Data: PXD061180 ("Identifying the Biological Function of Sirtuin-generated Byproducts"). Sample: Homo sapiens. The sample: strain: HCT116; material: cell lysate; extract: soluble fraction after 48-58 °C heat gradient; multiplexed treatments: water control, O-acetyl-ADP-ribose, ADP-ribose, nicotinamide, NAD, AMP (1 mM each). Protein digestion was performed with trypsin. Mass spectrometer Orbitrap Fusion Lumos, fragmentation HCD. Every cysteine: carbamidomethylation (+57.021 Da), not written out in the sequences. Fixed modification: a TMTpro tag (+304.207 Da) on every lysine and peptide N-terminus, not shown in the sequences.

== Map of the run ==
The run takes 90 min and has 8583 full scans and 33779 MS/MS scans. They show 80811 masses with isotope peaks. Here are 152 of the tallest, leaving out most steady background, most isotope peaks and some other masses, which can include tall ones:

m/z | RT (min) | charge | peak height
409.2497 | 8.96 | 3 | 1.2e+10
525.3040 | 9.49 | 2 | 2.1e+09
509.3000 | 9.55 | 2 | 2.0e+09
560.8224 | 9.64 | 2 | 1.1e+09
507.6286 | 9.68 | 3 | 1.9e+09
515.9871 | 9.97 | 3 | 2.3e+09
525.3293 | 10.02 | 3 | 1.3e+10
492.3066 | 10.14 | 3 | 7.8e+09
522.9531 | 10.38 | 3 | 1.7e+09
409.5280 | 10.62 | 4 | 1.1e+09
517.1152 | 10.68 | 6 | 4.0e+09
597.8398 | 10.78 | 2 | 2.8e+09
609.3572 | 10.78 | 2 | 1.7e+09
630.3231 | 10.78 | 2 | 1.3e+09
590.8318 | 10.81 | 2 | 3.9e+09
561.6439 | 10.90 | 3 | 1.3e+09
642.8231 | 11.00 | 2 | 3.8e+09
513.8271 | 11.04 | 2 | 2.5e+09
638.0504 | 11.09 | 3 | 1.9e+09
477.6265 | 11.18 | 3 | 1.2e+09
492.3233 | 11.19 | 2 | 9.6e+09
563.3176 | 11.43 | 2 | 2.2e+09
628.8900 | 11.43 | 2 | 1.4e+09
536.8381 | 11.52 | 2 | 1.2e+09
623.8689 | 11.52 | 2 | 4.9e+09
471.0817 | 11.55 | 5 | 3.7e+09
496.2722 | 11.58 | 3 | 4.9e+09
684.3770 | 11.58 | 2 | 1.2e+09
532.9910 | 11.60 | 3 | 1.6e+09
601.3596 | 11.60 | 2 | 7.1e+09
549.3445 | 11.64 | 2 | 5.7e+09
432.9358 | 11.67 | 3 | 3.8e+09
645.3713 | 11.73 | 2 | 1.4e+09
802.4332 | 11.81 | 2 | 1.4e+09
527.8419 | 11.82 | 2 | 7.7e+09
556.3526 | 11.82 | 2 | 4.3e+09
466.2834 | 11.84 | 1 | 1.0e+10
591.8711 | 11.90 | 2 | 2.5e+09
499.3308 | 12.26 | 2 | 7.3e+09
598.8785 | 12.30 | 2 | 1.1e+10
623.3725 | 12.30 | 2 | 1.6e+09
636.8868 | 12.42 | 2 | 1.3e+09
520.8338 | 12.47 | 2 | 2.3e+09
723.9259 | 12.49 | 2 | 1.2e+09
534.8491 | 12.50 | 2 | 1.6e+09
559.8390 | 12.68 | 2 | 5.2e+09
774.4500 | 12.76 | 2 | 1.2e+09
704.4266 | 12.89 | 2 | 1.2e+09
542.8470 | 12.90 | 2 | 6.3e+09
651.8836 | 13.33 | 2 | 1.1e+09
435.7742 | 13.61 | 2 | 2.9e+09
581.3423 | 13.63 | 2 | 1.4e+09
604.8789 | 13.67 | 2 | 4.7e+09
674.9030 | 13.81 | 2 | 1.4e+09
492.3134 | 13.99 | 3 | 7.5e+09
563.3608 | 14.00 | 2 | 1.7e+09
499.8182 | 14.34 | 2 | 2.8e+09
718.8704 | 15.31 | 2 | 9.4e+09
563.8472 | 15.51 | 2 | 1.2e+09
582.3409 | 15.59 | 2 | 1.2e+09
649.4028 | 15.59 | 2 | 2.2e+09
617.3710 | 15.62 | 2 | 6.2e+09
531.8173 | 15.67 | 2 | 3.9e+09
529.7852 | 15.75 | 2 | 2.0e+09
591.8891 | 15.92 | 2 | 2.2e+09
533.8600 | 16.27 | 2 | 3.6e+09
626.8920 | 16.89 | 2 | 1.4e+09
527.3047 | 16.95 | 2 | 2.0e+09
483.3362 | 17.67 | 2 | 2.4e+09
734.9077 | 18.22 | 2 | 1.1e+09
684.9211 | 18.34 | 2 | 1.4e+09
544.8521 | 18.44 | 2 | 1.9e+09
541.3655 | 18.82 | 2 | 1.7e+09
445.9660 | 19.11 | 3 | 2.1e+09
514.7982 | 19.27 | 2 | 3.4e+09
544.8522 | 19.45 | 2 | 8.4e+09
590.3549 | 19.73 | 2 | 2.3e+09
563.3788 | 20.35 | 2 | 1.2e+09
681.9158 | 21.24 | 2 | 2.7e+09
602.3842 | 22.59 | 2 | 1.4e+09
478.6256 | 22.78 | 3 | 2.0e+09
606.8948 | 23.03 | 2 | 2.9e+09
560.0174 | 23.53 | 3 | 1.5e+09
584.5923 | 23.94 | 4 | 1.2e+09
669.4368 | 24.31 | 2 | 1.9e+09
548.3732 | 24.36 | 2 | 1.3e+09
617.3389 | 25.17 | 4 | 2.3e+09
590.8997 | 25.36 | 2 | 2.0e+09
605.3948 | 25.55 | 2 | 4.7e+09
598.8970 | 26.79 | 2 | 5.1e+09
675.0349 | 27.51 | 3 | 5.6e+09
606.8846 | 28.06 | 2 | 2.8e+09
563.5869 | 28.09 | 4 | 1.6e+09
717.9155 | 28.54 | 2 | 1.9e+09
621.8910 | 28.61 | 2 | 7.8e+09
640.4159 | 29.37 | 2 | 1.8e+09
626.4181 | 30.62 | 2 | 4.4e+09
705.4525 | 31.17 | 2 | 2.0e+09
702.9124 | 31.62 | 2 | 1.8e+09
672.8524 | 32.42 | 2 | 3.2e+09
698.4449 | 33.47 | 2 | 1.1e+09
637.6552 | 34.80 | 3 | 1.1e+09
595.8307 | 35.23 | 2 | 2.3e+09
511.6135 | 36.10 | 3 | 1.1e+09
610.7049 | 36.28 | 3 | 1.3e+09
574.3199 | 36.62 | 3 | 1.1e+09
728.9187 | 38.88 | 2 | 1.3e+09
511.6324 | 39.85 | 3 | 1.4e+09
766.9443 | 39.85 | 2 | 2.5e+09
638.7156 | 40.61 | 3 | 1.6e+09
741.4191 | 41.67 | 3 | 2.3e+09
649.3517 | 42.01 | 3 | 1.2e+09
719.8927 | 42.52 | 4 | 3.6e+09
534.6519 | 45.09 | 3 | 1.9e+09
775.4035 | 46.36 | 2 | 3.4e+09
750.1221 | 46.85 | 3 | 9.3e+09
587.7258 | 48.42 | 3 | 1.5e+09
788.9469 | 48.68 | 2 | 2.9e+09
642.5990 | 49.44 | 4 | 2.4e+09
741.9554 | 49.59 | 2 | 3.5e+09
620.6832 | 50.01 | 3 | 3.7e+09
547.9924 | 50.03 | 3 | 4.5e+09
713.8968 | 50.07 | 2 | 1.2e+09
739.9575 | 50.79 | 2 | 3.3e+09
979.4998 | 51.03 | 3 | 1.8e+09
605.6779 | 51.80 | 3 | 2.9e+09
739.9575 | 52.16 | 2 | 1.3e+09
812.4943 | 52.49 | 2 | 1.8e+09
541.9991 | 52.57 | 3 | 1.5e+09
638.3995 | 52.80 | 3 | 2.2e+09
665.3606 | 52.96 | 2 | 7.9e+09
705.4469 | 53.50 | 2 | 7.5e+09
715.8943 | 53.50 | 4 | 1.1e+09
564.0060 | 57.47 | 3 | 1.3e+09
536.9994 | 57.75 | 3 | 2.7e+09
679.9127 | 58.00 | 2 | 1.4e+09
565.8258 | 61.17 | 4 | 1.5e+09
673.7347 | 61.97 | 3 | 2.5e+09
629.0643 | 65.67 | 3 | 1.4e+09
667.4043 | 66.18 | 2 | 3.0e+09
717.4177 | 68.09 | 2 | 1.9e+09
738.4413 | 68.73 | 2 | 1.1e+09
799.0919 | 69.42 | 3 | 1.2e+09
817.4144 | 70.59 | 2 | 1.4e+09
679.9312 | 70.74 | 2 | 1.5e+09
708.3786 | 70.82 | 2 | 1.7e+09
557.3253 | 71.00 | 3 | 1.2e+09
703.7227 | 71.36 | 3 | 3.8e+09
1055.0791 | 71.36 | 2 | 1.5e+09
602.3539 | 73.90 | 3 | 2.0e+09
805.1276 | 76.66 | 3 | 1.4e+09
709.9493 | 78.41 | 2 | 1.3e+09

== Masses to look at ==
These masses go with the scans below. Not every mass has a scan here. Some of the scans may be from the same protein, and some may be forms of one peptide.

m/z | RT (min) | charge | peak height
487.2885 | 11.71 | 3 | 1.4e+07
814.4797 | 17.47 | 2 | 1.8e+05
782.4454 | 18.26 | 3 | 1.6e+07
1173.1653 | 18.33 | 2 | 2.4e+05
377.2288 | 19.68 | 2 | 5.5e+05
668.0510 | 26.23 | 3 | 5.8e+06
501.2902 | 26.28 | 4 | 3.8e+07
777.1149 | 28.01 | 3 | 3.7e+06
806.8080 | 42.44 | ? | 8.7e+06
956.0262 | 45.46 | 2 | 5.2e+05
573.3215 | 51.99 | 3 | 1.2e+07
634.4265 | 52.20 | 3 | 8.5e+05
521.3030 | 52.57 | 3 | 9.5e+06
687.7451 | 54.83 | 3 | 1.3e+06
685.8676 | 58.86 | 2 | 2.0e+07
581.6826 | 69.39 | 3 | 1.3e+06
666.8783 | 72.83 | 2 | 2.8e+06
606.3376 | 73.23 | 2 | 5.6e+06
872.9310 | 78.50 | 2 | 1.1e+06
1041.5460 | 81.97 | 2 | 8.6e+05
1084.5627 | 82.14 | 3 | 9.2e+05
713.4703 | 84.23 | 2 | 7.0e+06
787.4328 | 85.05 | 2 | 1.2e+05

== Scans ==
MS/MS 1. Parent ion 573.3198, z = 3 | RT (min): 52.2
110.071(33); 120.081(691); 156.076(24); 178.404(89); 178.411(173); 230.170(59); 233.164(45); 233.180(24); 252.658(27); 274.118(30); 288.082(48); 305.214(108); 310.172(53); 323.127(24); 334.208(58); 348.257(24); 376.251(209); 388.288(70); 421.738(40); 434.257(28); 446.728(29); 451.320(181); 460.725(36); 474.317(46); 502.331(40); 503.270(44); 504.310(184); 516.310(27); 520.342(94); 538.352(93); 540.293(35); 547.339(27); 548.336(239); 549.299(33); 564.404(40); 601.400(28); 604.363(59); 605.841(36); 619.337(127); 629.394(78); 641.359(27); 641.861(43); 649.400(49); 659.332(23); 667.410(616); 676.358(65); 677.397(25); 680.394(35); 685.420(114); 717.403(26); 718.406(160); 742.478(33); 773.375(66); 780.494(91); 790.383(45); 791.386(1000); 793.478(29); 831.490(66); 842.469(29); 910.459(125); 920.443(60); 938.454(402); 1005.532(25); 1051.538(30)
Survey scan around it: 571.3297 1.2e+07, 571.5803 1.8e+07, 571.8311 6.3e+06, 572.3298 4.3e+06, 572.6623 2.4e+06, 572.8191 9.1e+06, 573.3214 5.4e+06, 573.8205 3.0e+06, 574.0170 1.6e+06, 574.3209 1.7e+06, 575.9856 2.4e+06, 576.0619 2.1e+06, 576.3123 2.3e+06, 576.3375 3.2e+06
Peaks accounted for:
ion	m/z
y1	451.320
y2	520.342
y3	667.410
y3(2+)	334.208
y4	780.494
b1	376.251
b2	504.310
b3	619.337
b4	676.358
b5	791.386
b6	938.454
b7	1051.538
y2-H2O	502.331
y3-H2O	649.400
b4-NH3	659.332
b5-H2O	773.375
b6-H2O	920.443
a1	348.257
a6	910.459
internal-DGD	288.082
immonium F	120.081
tag ion	305.214
Peptide: AQDGDFIFS[Dehydrated]K
P(correct): 0.90

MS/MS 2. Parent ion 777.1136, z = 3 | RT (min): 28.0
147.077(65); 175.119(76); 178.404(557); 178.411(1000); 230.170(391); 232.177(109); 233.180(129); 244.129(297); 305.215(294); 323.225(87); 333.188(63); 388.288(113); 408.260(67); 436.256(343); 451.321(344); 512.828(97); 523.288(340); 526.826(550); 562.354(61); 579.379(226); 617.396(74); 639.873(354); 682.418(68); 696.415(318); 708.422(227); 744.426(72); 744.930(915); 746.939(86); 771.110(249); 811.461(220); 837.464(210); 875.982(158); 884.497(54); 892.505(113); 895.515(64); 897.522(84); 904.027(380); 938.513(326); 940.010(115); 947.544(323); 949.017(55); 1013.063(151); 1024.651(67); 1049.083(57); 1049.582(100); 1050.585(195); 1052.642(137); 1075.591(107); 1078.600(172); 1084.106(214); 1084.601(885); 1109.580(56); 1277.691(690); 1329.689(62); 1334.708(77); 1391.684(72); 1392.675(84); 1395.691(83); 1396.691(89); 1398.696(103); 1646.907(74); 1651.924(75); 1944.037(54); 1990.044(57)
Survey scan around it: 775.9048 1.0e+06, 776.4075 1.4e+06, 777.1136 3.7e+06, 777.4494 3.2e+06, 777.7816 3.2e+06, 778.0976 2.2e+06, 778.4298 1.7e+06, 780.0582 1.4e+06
Peaks accounted for:
ion	m/z
y1	451.321
y2	579.379
y3	708.422
y4	837.464
y5	938.513
y8	1277.691
y10(2+)	904.027
y11(2+)	947.544
b1	436.256
b2	523.288
b4	1052.642
b4(2+)	526.826
b6(2+)	639.873
b7(2+)	696.415
b8(2+)	746.939
b9(2+)	811.461
b10(2+)	875.982
b11(2+)	940.010
y2-NH3	562.354
y10-NH3(2+)	895.515
a1	408.260
a4	1024.651
precursor-H2O(3+)	771.110
internal-SPK	617.396
tag ion	305.215
Peptide: MSPKPELTEEQK
P(correct): 0.99

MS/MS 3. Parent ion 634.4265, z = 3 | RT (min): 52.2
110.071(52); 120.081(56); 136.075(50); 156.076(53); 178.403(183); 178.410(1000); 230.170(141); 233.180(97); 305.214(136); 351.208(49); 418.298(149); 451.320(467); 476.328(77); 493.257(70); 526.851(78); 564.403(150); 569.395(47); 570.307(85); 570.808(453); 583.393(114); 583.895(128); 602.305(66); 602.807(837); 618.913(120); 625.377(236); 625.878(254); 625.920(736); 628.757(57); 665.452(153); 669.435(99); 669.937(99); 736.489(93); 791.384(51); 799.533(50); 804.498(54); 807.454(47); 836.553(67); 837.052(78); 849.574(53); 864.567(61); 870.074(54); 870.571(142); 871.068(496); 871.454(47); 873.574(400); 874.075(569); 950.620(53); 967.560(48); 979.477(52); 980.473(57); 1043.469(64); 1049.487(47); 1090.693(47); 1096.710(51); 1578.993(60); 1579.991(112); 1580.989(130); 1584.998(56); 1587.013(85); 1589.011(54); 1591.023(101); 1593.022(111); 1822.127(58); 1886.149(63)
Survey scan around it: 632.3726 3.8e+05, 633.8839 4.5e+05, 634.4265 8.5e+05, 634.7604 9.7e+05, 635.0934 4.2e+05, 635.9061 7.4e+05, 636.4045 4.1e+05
Peaks accounted for:
ion	m/z
y1	451.320
y2	564.403
y3	665.452
y4	736.489
y5	849.574
y6	950.620
b1	418.298
b3(2+)	476.328
b4(2+)	526.851
b5(2+)	583.393
b6(2+)	618.913
b7(2+)	669.435
tag ion	305.214
b5(2+) iso1	583.895
b7(2+) iso1	669.937
Peptide: LTKTLATIK
P(correct): 0.99

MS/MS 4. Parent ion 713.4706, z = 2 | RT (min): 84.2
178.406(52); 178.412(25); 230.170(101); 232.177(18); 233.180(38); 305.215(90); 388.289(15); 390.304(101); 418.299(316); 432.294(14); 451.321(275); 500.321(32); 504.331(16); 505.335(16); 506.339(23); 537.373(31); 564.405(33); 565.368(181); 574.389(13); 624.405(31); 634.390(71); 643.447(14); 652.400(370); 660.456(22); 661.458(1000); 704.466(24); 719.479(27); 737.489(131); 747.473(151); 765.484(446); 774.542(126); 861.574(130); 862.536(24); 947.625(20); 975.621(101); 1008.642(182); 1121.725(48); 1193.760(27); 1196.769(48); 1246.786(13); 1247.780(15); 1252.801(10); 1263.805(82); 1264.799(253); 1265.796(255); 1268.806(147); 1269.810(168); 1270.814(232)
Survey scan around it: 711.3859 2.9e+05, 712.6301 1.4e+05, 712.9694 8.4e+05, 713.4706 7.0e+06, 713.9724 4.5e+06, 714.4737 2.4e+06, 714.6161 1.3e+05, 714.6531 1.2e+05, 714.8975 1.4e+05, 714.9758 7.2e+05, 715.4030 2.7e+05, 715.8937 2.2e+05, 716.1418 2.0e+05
Peaks accounted for:
ion	m/z
y1	451.321
y2	564.405
y3	661.458
y4	774.542
y5	861.574
y6	1008.642
b1	418.299
b2	565.368
b3	652.400
b4	765.484
b5	862.536
b6	975.621
y3-H2O	643.447
b3-H2O	634.390
b4-H2O	747.473
a1	390.304
a2	537.373
a3	624.405
a4	737.489
a6	947.625
precursor-H2O(2+)	704.466
tag ion	305.215
Peptide: LFSLPIK
P(correct): 0.99

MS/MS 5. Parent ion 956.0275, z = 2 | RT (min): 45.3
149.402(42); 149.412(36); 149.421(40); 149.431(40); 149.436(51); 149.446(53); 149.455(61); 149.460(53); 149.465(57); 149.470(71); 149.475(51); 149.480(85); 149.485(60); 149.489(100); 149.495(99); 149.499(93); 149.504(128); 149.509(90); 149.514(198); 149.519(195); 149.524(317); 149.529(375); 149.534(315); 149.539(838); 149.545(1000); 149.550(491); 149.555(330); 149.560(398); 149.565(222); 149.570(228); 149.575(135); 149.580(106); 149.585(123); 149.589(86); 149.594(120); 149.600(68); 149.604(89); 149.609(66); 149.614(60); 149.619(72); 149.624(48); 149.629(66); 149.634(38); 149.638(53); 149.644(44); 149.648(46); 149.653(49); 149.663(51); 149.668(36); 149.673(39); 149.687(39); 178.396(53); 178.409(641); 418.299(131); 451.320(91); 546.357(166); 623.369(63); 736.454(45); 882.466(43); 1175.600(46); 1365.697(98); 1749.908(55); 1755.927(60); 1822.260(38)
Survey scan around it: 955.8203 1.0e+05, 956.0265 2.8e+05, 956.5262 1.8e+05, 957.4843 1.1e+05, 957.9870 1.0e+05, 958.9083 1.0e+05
Peaks accounted for:
ion	m/z
y1	451.320
y3	623.369
y4	736.454
y9	1365.697
b1	418.299
b2	546.357
b7	1175.600
Peptide: LQPTW[Oxidation]NDLGDK
P(correct): 0.30
Alternatives: LQP[Oxidation]TWNDLGDK 0.10
The site of the modification is ambiguous.

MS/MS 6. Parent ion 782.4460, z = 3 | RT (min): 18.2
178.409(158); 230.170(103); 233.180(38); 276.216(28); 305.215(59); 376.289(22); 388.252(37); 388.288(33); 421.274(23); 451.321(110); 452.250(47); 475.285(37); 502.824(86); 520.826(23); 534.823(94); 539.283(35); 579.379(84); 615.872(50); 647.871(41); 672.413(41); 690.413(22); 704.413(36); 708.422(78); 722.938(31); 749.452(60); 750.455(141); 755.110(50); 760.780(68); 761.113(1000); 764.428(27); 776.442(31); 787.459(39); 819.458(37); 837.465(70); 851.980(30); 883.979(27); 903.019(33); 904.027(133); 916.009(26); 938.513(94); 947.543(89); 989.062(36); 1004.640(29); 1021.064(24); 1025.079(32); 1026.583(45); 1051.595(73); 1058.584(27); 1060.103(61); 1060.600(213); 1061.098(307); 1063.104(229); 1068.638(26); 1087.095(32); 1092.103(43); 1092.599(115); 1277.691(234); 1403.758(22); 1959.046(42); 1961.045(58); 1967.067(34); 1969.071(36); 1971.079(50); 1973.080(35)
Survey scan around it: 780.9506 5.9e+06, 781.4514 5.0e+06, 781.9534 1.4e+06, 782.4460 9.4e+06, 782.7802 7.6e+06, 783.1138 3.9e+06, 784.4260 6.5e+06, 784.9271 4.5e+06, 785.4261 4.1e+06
Relative to scan 2, this peptide measures about 16.00 Da heavier. The peaks in common include that scan's y1, y2, y3, y4, y5, y8, y10(2+) and y11(2+). Moved by the same mass, divided by the ion's charge: scan 2's b1 to 452.250, b2 to 539.283, b4 to 1068.638, b4(2+) to 534.823, b6(2+) to 647.871.
Peaks accounted for:
ion	m/z
y1	451.321
y2	579.379
y3	708.422
y4	837.465
y5	938.513
y6	1051.595
y8	1277.691
y10(2+)	904.027
y11(2+)	947.543
b1	452.250
b2	539.283
b4	1068.638
b4(2+)	534.823
b6(2+)	647.871
b7(2+)	704.413
b9(2+)	819.458
b10(2+)	883.979
y3-H2O	690.413
b2-CH4SO	475.285
b4-CH4SO	1004.640
precursor-CH4SO(3+)	761.113
precursor-H2O(3+)	776.442
tag ion	305.215
Peptide: M[Oxidation]SPKPELTEEQK
P(correct): 0.99

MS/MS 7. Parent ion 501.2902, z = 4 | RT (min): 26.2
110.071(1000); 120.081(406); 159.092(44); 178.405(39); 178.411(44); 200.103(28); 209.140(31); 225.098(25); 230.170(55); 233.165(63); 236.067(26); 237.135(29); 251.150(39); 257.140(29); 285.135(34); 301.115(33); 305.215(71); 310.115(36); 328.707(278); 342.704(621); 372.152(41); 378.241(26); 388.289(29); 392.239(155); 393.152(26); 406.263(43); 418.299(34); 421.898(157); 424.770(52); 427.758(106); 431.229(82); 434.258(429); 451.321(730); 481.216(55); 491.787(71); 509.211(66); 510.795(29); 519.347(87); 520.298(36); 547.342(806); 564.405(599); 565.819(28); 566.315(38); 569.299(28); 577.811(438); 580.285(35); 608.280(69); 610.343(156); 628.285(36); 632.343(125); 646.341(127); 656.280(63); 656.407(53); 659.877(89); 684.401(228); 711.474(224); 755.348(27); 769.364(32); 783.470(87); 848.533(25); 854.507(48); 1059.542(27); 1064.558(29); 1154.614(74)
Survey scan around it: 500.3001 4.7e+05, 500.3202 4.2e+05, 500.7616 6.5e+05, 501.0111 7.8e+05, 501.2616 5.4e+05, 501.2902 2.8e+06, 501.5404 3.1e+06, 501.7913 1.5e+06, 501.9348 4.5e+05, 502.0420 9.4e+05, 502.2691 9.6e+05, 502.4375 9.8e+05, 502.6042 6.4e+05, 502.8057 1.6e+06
Peaks accounted for:
ion	m/z
y1	451.321
y2	564.405
y3	711.474
y4	848.533
y4(2+)	424.770
y6(2+)	510.795
y8(2+)	610.343
y9(2+)	659.877
b1	434.258
b2	547.342
b3	684.401
b3(2+)	342.704
b4	783.470
b4(2+)	392.239
b5	854.507
b5(2+)	427.758
b6(2+)	491.787
b7(2+)	520.298
b8	1154.614
b8(2+)	577.811
b9(2+)	646.341
b9(3+)	431.229
y7-H2O(2+)	565.819
y7-NH3(2+)	566.315
b8-NH3(2+)	569.299
a1	406.263
a2	519.347
a3	656.407
internal-AQ	200.103
internal-HV-CO	209.140
internal-HV	237.135
internal-LH	251.150
internal-HF-CO	257.140
internal-HF	285.135
internal-QGD	301.115
internal-GDH	310.115
internal-AQGD	372.152
immonium H	110.071
immonium F	120.081
tag ion	305.215
Peptide: ELHVAQGDHFIK
P(correct): 0.99

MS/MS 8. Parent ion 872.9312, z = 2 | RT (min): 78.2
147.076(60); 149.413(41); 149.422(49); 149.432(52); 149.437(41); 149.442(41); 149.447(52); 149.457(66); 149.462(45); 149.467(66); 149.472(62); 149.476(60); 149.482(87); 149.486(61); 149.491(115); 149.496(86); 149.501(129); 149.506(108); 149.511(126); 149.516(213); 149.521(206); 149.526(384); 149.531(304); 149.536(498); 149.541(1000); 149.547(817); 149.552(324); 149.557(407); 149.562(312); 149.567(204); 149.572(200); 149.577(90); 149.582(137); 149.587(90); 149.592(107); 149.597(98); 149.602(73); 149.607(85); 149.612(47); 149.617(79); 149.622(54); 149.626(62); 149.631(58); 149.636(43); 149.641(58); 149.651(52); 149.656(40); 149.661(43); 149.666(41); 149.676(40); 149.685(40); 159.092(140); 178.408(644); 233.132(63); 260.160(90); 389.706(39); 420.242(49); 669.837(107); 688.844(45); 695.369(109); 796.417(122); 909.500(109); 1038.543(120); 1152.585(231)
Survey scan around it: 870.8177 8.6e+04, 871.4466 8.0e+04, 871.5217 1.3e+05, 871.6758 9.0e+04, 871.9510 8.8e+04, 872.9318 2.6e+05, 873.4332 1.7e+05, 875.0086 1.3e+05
Peaks accounted for:
ion	m/z
y1	147.076
y2	260.160
b1	420.242
b3	695.369
b4	796.417
b5	909.500
b6	1038.543
b7	1152.585
immonium W	159.092
Peptide: DFQTLENWM[Oxidation]LQ
P(correct): 0.90

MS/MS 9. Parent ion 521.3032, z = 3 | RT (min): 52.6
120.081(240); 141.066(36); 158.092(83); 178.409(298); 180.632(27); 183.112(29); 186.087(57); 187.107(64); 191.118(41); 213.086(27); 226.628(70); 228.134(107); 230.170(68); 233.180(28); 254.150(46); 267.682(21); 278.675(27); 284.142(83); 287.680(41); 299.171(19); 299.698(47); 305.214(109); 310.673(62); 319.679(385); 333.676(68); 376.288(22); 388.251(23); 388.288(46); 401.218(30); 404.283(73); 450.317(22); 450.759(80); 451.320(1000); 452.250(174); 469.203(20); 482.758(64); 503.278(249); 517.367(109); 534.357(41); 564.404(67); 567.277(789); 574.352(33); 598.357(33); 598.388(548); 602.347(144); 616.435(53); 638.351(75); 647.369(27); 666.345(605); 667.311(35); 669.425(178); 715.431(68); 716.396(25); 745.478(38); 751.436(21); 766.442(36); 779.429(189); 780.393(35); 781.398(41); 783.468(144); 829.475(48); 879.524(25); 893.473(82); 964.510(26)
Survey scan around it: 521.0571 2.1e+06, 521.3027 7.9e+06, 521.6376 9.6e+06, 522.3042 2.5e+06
Peaks accounted for:
ion	m/z
y1	451.320
y2	598.388
y2(2+)	299.698
y3	669.425
y4	783.468
b1	452.250
b2	567.277
b3	666.345
b4	779.429
b5	893.473
b6	964.510
y4-NH3	766.442
y5-NH3	879.524
b2-CH4SO	503.278
b3-CH4SO	602.347
b4-CH4SO	715.431
b5-CH4SO	829.475
a3	638.351
a4	751.436
internal-NA-CO	158.092
internal-NA	186.087
internal-LN	228.134
internal-LNA	299.171
immonium F	120.081
tag ion	305.214
Peptide: M[Oxidation]DVLNAFK
P(correct): 0.99

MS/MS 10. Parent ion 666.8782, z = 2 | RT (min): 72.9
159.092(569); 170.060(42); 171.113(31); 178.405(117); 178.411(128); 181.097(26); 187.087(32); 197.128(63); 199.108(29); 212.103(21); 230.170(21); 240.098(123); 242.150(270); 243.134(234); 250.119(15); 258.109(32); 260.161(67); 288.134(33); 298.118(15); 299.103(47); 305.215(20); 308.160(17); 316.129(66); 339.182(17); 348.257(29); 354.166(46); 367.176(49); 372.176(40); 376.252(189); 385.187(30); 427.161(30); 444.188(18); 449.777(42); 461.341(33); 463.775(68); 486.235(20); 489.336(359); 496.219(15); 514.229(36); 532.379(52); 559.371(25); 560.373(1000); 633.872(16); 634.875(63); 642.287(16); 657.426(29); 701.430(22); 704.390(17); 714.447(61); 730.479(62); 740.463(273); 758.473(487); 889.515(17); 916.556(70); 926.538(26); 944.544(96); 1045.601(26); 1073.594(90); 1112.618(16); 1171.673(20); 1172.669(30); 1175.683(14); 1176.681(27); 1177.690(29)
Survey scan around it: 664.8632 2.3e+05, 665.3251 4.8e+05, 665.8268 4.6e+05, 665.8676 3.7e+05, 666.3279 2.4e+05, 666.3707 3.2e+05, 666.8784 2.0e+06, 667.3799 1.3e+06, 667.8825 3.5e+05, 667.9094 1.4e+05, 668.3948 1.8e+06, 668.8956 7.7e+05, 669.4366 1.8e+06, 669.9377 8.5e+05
Peaks accounted for:
ion	m/z
y2	260.161
b1	376.252
b2	489.336
b3	560.373
b4	657.426
b5	758.473
b6	944.544
b7	1073.594
y2-H2O	242.150
y2-NH3	243.134
y3-NH3	372.176
b5-H2O	740.463
b6-H2O	926.538
a1	348.257
a2	461.341
a3	532.379
a5	730.479
a6	916.556
a7	1045.601
internal-PT-CO	171.113
internal-PT-H2O	181.097
internal-PT	199.108
internal-EQ-H2O	240.098
internal-EQ	258.109
internal-TW	288.134
internal-WE-H2O	298.118
internal-WE	316.129
internal-PTW-H2O	367.176
internal-PTW	385.187
internal-WEQ	444.188
internal-PTWE	514.229
internal-PTWEQ	642.287
immonium W	159.092
tag ion	305.215
Peptide: ALAPTWEQL
P(correct): 0.99

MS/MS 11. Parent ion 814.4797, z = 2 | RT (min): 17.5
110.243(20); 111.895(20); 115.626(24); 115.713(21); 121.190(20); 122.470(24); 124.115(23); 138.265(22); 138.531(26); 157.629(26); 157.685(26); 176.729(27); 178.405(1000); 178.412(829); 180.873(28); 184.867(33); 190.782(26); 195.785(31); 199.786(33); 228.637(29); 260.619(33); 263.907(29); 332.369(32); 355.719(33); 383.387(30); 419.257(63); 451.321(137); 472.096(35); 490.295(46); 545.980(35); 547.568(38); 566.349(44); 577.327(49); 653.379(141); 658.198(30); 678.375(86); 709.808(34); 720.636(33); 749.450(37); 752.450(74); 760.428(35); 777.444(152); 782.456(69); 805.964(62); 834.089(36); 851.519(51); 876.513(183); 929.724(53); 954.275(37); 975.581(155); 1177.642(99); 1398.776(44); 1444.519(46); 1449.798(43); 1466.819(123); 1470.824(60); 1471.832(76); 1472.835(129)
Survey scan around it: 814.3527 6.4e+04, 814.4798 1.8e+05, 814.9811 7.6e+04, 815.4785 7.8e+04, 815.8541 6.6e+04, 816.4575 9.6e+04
Peaks accounted for:
ion	m/z
y1	451.321
y2	566.349
y3	653.379
y4	752.450
y5	851.519
b1	419.257
b2	490.295
b3	577.327
b4	678.375
b5	777.444
b6	876.513
b7	975.581
b9	1177.642
a5	749.450
precursor-NH3(2+)	805.964
Peptide: NASTVVVSDK
P(correct): 0.99

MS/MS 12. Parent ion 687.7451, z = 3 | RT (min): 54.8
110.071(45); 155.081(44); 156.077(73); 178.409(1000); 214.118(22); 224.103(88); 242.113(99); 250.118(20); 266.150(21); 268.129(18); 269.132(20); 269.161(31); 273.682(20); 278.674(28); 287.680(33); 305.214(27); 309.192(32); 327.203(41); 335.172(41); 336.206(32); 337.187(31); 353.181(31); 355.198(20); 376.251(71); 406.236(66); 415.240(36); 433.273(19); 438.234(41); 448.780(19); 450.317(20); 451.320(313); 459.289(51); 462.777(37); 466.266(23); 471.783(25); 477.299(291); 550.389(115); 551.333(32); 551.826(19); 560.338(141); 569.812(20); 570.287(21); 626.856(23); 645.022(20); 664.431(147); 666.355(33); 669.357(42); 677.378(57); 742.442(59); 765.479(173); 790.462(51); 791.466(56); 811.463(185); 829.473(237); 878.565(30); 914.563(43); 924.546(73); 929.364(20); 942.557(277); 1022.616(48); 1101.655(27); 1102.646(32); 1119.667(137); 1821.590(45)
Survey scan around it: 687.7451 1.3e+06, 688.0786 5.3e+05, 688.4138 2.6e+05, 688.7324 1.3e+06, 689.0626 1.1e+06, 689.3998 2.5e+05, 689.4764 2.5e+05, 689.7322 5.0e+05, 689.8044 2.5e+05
Peaks accounted for:
ion	m/z
y1	451.320
y2	550.389
y3	664.431
y4	765.479
y5	878.565
y7	1022.616
y8	1119.667
y8(2+)	560.338
b1	376.251
b2	477.299
b5	742.442
b6	829.473
b7	942.557
y8-H2O	1101.655
y8-NH3	1102.646
y8-H2O(2+)	551.333
y8-NH3(2+)	551.826
b2-H2O	459.289
b6-H2O	811.463
b7-H2O	924.546
a7	914.563
internal-PG	155.081
internal-NV	214.118
internal-PGS-H2O	224.103
internal-PGS	242.113
internal-PPA	266.150
internal-PPAS	353.181
internal-SLPG	355.198
internal-PPASL	466.266
internal-PGSLTN	570.287
tag ion	305.214
Peptide: ATPPASLPGSLTNVK
P(correct): 0.99

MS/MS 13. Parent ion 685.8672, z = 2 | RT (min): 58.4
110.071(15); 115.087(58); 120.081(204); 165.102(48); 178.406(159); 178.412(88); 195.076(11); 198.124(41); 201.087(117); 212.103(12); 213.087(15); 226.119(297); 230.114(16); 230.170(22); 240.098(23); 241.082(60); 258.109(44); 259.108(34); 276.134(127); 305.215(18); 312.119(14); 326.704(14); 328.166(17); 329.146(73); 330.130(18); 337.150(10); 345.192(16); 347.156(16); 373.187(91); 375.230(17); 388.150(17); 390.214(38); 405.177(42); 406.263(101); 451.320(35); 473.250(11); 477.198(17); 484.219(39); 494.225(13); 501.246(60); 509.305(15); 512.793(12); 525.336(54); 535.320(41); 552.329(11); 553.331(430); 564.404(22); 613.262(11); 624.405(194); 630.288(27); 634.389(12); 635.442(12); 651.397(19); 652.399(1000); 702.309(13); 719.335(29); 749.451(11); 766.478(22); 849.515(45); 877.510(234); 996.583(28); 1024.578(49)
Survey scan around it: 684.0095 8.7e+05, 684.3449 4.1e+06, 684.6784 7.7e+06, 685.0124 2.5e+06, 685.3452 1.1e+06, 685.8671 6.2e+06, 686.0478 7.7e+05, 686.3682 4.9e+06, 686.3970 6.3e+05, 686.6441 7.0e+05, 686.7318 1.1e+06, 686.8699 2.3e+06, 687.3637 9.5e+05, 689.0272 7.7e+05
Peaks accounted for:
ion	m/z
y3	347.156
y4	494.225
y6	719.335
b1	406.263
b2	553.331
b3	652.399
b4	749.451
b5	877.510
b6	1024.578
y2-H2O	201.087
y3-H2O	329.146
y3-NH3	330.130
y4-NH3	477.198
y6-NH3	702.309
b2-H2O	535.320
b3-H2O	634.389
a2	525.336
a3	624.405
a5	849.515
a6	996.583
internal-PQ-CO	198.124
internal-PQ	226.119
internal-QE-CO	230.114
internal-QE-H2O	240.098
internal-QE	258.109
internal-QF	276.134
internal-PQF	373.187
internal-FQE	405.177
internal-PQFQ	501.246
internal-PQFQE	630.288
immonium F	120.081
tag ion	305.215
Peptide: TFVPQFQEA
P(correct): 0.99

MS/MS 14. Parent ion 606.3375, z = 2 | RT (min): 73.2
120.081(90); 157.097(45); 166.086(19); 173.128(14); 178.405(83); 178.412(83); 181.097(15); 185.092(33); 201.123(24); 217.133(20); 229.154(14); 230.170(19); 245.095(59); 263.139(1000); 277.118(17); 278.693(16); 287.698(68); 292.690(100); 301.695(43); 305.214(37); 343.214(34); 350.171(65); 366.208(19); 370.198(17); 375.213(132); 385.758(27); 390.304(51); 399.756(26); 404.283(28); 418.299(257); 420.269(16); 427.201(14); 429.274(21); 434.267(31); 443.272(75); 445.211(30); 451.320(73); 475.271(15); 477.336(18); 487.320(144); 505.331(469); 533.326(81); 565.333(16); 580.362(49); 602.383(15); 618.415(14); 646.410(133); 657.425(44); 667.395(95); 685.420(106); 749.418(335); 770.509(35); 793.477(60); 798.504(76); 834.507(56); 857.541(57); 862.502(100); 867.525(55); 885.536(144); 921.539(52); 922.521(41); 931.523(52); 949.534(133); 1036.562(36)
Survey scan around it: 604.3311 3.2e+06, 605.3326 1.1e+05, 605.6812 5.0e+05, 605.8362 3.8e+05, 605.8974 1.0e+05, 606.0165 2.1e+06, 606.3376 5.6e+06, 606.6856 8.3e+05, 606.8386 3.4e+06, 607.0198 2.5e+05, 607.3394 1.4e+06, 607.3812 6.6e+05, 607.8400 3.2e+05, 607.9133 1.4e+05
Peaks accounted for:
ion	m/z
y1	166.086
y2	263.139
y3	350.171
b1	418.299
b2	505.331
b3	602.383
b4	749.418
b5	862.502
b6	949.534
b2-H2O	487.320
b4-CH4SO	685.420
b5-CH4SO	798.504
b6-CH4SO	885.536
b6-H2O	931.523
a1	390.304
a2	477.336
a5	834.507
a6	921.539
internal-SP-CO	157.097
internal-LS-CO	173.128
internal-SP	185.092
internal-LS	201.123
internal-PM[Oxidation]	245.095
internal-SPM[Oxidation]L	445.211
immonium F	120.081
tag ion	305.214
Peptide: ISPM[Oxidation]LSPF
P(correct): 0.99

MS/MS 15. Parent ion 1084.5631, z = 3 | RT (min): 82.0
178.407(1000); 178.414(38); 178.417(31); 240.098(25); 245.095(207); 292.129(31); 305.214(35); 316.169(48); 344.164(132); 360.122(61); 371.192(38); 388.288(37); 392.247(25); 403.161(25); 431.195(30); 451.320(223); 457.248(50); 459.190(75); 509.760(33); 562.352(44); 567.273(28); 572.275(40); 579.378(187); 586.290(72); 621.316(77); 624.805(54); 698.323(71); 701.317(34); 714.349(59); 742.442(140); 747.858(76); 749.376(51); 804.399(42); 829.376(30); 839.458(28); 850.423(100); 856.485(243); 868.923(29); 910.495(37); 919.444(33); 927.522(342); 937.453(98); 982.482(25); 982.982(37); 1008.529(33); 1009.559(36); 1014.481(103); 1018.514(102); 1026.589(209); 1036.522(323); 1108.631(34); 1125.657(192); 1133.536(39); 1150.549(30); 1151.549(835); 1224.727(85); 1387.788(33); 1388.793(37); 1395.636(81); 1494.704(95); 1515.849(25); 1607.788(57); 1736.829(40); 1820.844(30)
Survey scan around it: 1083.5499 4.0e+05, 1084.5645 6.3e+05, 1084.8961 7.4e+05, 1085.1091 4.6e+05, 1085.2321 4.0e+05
Peaks accounted for:
ion	m/z
y1	451.320
y2	579.378
y3	742.442
y4	856.485
y5	927.522
y6	1026.589
y7	1125.657
y8	1224.727
y9	1387.788
y10	1515.849
b1	392.247
b4	621.316
b5	749.376
b6	850.423
b7	937.453
b8	1036.522
b9	1151.549
b11	1395.636
b12	1494.704
b13	1607.788
b14	1736.829
y2-NH3	562.352
y4-NH3	839.458
y5-NH3	910.495
y6-NH3	1009.559
y7-NH3	1108.631
b7-H2O	919.444
b8-H2O	1018.514
b9-H2O	1133.536
a8	1008.529
internal-PM[Oxidation]	245.095
internal-QY	292.129
internal-PM[Oxidation]V	344.164
internal-DPM[Oxidation]	360.122
internal-LEQ	371.192
internal-PM[Oxidation]VL	457.248
internal-VDPM[Oxidation]	459.190
internal-PM[Oxidation]VLE	586.290
internal-PM[Oxidation]VLEQ	714.349
tag ion	305.214
y9 iso1	1388.793
Peptide: SGGDQTSVDPM[Oxidation]VLEQYVVVANYQK
P(correct): 0.99

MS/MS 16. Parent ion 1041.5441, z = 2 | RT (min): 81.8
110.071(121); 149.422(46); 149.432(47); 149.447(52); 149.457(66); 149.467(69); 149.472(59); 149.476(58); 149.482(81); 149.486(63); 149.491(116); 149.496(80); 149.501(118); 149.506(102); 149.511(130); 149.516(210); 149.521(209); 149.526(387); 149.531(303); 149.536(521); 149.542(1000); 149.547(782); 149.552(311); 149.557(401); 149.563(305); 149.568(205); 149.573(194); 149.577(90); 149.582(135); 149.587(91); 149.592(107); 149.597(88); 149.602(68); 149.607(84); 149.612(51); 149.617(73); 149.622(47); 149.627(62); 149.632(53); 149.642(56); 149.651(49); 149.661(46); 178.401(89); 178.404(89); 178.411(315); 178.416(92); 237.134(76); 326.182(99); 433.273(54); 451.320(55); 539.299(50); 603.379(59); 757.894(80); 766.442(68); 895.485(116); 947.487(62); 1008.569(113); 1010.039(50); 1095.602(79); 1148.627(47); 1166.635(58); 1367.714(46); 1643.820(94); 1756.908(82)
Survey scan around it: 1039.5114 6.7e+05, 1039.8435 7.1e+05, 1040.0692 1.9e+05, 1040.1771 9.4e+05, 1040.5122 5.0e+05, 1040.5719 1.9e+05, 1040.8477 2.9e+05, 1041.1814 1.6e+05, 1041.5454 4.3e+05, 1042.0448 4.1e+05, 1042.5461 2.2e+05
Peaks accounted for:
ion	m/z
y3	326.182
b1	433.273
b3	603.379
b4	766.442
b5	895.485
b6	1008.569
b7	1095.602
b8	1166.635
b10	1367.714
b12	1643.820
b13	1756.908
b14(2+)	947.487
b8-H2O	1148.627
immonium H	110.071
Peptide: QGLYELSASNFELHVA
P(correct): 0.90

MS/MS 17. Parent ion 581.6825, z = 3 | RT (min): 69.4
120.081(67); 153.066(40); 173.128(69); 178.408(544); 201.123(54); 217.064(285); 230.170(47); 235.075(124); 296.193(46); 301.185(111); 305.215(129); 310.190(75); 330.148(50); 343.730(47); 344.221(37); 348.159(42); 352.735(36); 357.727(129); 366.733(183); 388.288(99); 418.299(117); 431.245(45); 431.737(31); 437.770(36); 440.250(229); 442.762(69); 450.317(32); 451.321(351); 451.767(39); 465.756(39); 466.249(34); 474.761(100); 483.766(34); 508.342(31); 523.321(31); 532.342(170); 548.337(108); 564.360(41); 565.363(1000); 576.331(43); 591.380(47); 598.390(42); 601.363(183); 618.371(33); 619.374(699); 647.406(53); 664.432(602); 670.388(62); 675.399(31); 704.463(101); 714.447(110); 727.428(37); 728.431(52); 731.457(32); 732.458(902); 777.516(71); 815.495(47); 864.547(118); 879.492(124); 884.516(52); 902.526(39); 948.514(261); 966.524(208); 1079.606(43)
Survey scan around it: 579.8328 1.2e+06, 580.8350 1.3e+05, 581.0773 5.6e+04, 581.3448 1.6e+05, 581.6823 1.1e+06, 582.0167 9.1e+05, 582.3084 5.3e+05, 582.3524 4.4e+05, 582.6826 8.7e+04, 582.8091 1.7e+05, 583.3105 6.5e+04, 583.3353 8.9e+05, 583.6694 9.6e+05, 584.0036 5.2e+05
Peaks accounted for:
ion	m/z
y1	451.321
y2	565.363
y3	664.432
y4	777.516
y5	864.547
b1	418.299
b2	532.342
b3	619.374
b4	732.458
b5	879.492
b6	966.524
b7	1079.606
y2-NH3	548.337
y3-NH3	647.406
b3-H2O	601.363
b4-H2O	714.447
b5-CH4SO	815.495
b6-CH4SO	902.526
b6-H2O	948.514
a3	591.380
a4	704.463
internal-SL-CO	173.128
internal-SL	201.123
internal-M[Oxidation]S-H2O	217.064
internal-M[Oxidation]S	235.075
internal-SLM[Oxidation]-H2O	330.148
internal-SLM[Oxidation]	348.159
tag ion	305.215
Peptide: LNSLM[Oxidation]SLVNK
P(correct): 0.99

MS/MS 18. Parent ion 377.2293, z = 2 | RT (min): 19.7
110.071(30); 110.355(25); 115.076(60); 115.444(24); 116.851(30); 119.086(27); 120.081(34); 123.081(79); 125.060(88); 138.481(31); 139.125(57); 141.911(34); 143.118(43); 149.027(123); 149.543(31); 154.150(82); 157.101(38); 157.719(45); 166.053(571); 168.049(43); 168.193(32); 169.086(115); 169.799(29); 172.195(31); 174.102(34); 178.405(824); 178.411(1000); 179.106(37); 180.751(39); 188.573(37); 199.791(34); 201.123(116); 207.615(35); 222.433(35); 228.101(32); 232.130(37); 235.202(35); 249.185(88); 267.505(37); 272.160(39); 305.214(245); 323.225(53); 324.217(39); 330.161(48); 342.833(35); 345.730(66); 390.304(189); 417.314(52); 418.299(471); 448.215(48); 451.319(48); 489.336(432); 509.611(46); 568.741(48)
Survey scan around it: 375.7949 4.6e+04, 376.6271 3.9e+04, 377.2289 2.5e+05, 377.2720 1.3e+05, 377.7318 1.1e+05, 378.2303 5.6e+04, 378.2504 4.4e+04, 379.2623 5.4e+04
Peaks accounted for: none
Peptide: no reliable match

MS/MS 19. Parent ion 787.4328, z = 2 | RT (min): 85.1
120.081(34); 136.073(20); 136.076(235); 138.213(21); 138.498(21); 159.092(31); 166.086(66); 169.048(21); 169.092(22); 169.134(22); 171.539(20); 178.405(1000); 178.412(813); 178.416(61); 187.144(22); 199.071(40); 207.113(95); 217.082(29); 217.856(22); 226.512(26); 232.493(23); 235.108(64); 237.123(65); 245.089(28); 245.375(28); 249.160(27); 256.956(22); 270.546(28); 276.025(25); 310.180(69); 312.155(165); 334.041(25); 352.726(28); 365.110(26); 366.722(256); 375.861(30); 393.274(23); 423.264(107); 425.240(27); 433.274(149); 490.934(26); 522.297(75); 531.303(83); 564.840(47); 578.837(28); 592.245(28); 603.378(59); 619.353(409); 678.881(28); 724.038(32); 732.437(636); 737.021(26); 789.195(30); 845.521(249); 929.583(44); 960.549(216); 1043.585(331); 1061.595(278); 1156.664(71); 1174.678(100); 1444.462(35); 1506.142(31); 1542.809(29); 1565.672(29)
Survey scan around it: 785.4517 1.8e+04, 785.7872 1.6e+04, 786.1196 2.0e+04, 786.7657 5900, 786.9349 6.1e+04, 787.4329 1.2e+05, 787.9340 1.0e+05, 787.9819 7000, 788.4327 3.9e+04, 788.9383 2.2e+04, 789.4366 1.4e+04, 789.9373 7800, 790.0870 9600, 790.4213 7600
Peaks accounted for:
ion	m/z
y1	166.086
y2	237.123
b1	433.274
b2	619.353
b3	732.437
b4	845.521
b5	960.549
b6	1061.595
b7	1174.678
b6-H2O	1043.585
b7-H2O	1156.664
internal-DT-H2O	199.071
internal-YA-CO	207.113
internal-DT	217.082
internal-YA	235.108
immonium F	120.081
immonium Y	136.076
immonium W	159.092
Peptide: QWLIDTLYAF
P(correct): 0.99

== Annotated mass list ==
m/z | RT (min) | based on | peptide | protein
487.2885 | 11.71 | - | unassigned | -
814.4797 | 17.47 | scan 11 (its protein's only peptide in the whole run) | NASTVVVSDK | PPP1R10 (rests on one peptide)
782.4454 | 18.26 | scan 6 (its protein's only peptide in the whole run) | M[Oxidation]SPKPELTEEQK | CETN2 (rests on one peptide)
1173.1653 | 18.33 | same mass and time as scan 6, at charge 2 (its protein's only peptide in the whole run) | M[Oxidation]SPKPELTEEQK | CETN2 (rests on one peptide)
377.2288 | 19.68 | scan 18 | unassigned | -
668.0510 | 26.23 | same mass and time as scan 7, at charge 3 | ELHVAQGDHFIK | TXNDC5
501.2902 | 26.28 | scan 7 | ELHVAQGDHFIK | TXNDC5
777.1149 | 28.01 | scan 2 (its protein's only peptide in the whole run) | MSPKPELTEEQK | CETN2 (rests on one peptide)
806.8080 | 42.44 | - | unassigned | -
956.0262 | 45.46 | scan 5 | LQPTW[Oxidation]NDLGDK (only a guess) | TXNDC5, if the peptide is right
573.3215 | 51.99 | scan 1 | AQDGDFIFS[Dehydrated]K | PTGFRN
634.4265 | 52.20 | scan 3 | LTKTLATIK | PSMD12
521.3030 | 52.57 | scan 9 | M[Oxidation]DVLNAFK | PTGFRN
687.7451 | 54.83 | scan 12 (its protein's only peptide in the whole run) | ATPPASLPGSLTNVK | BRAF (rests on one peptide)
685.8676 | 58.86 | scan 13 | TFVPQFQEA | BABAM2
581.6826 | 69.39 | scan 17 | LNSLM[Oxidation]SLVNK | PSMD12
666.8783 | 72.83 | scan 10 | ALAPTWEQL | TXNDC5
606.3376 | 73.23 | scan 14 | ISPM[Oxidation]LSPF | BABAM2
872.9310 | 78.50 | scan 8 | DFQTLENWM[Oxidation]LQ | TXNDC5
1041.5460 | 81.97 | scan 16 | QGLYELSASNFELHVA | TXNDC5
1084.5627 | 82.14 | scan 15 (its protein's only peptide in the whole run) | SGGDQTSVDPM[Oxidation]VLEQYVVVANYQK | SH3PXD2B (rests on one peptide)
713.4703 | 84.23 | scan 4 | LFSLPIK | RPS2
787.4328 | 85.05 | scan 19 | QWLIDTLYAF | PSMD13

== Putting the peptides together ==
- Scans 1 and 9: 2 peptides of Prostaglandin F2 receptor negative regulator (PTGFRN, Q9P2B2). These scans cover residues 483-492 and 823-830 of its 879 residues.
- Scans 3 and 17: 2 peptides of 26S proteasome non-ATPase regulatory subunit 12 (PSMD12, O00232). These scans cover residues 145-153 and 432-441 of its 456 residues.
- Scans 7, 8, 10 and 16: 4 peptides of Thioredoxin domain-containing protein 5 (TXNDC5, Q8NBS9). These scans cover residues 156-166, 189-211 and 222-230 of its 432 residues. Scan 5 may belong here too.
- Scans 13 and 14: 2 peptides of BRISC and BRCA1-A complex member 2 (BABAM2, Q9NXR7). These scans cover residues 10-17 and 368-376 of its 383 residues.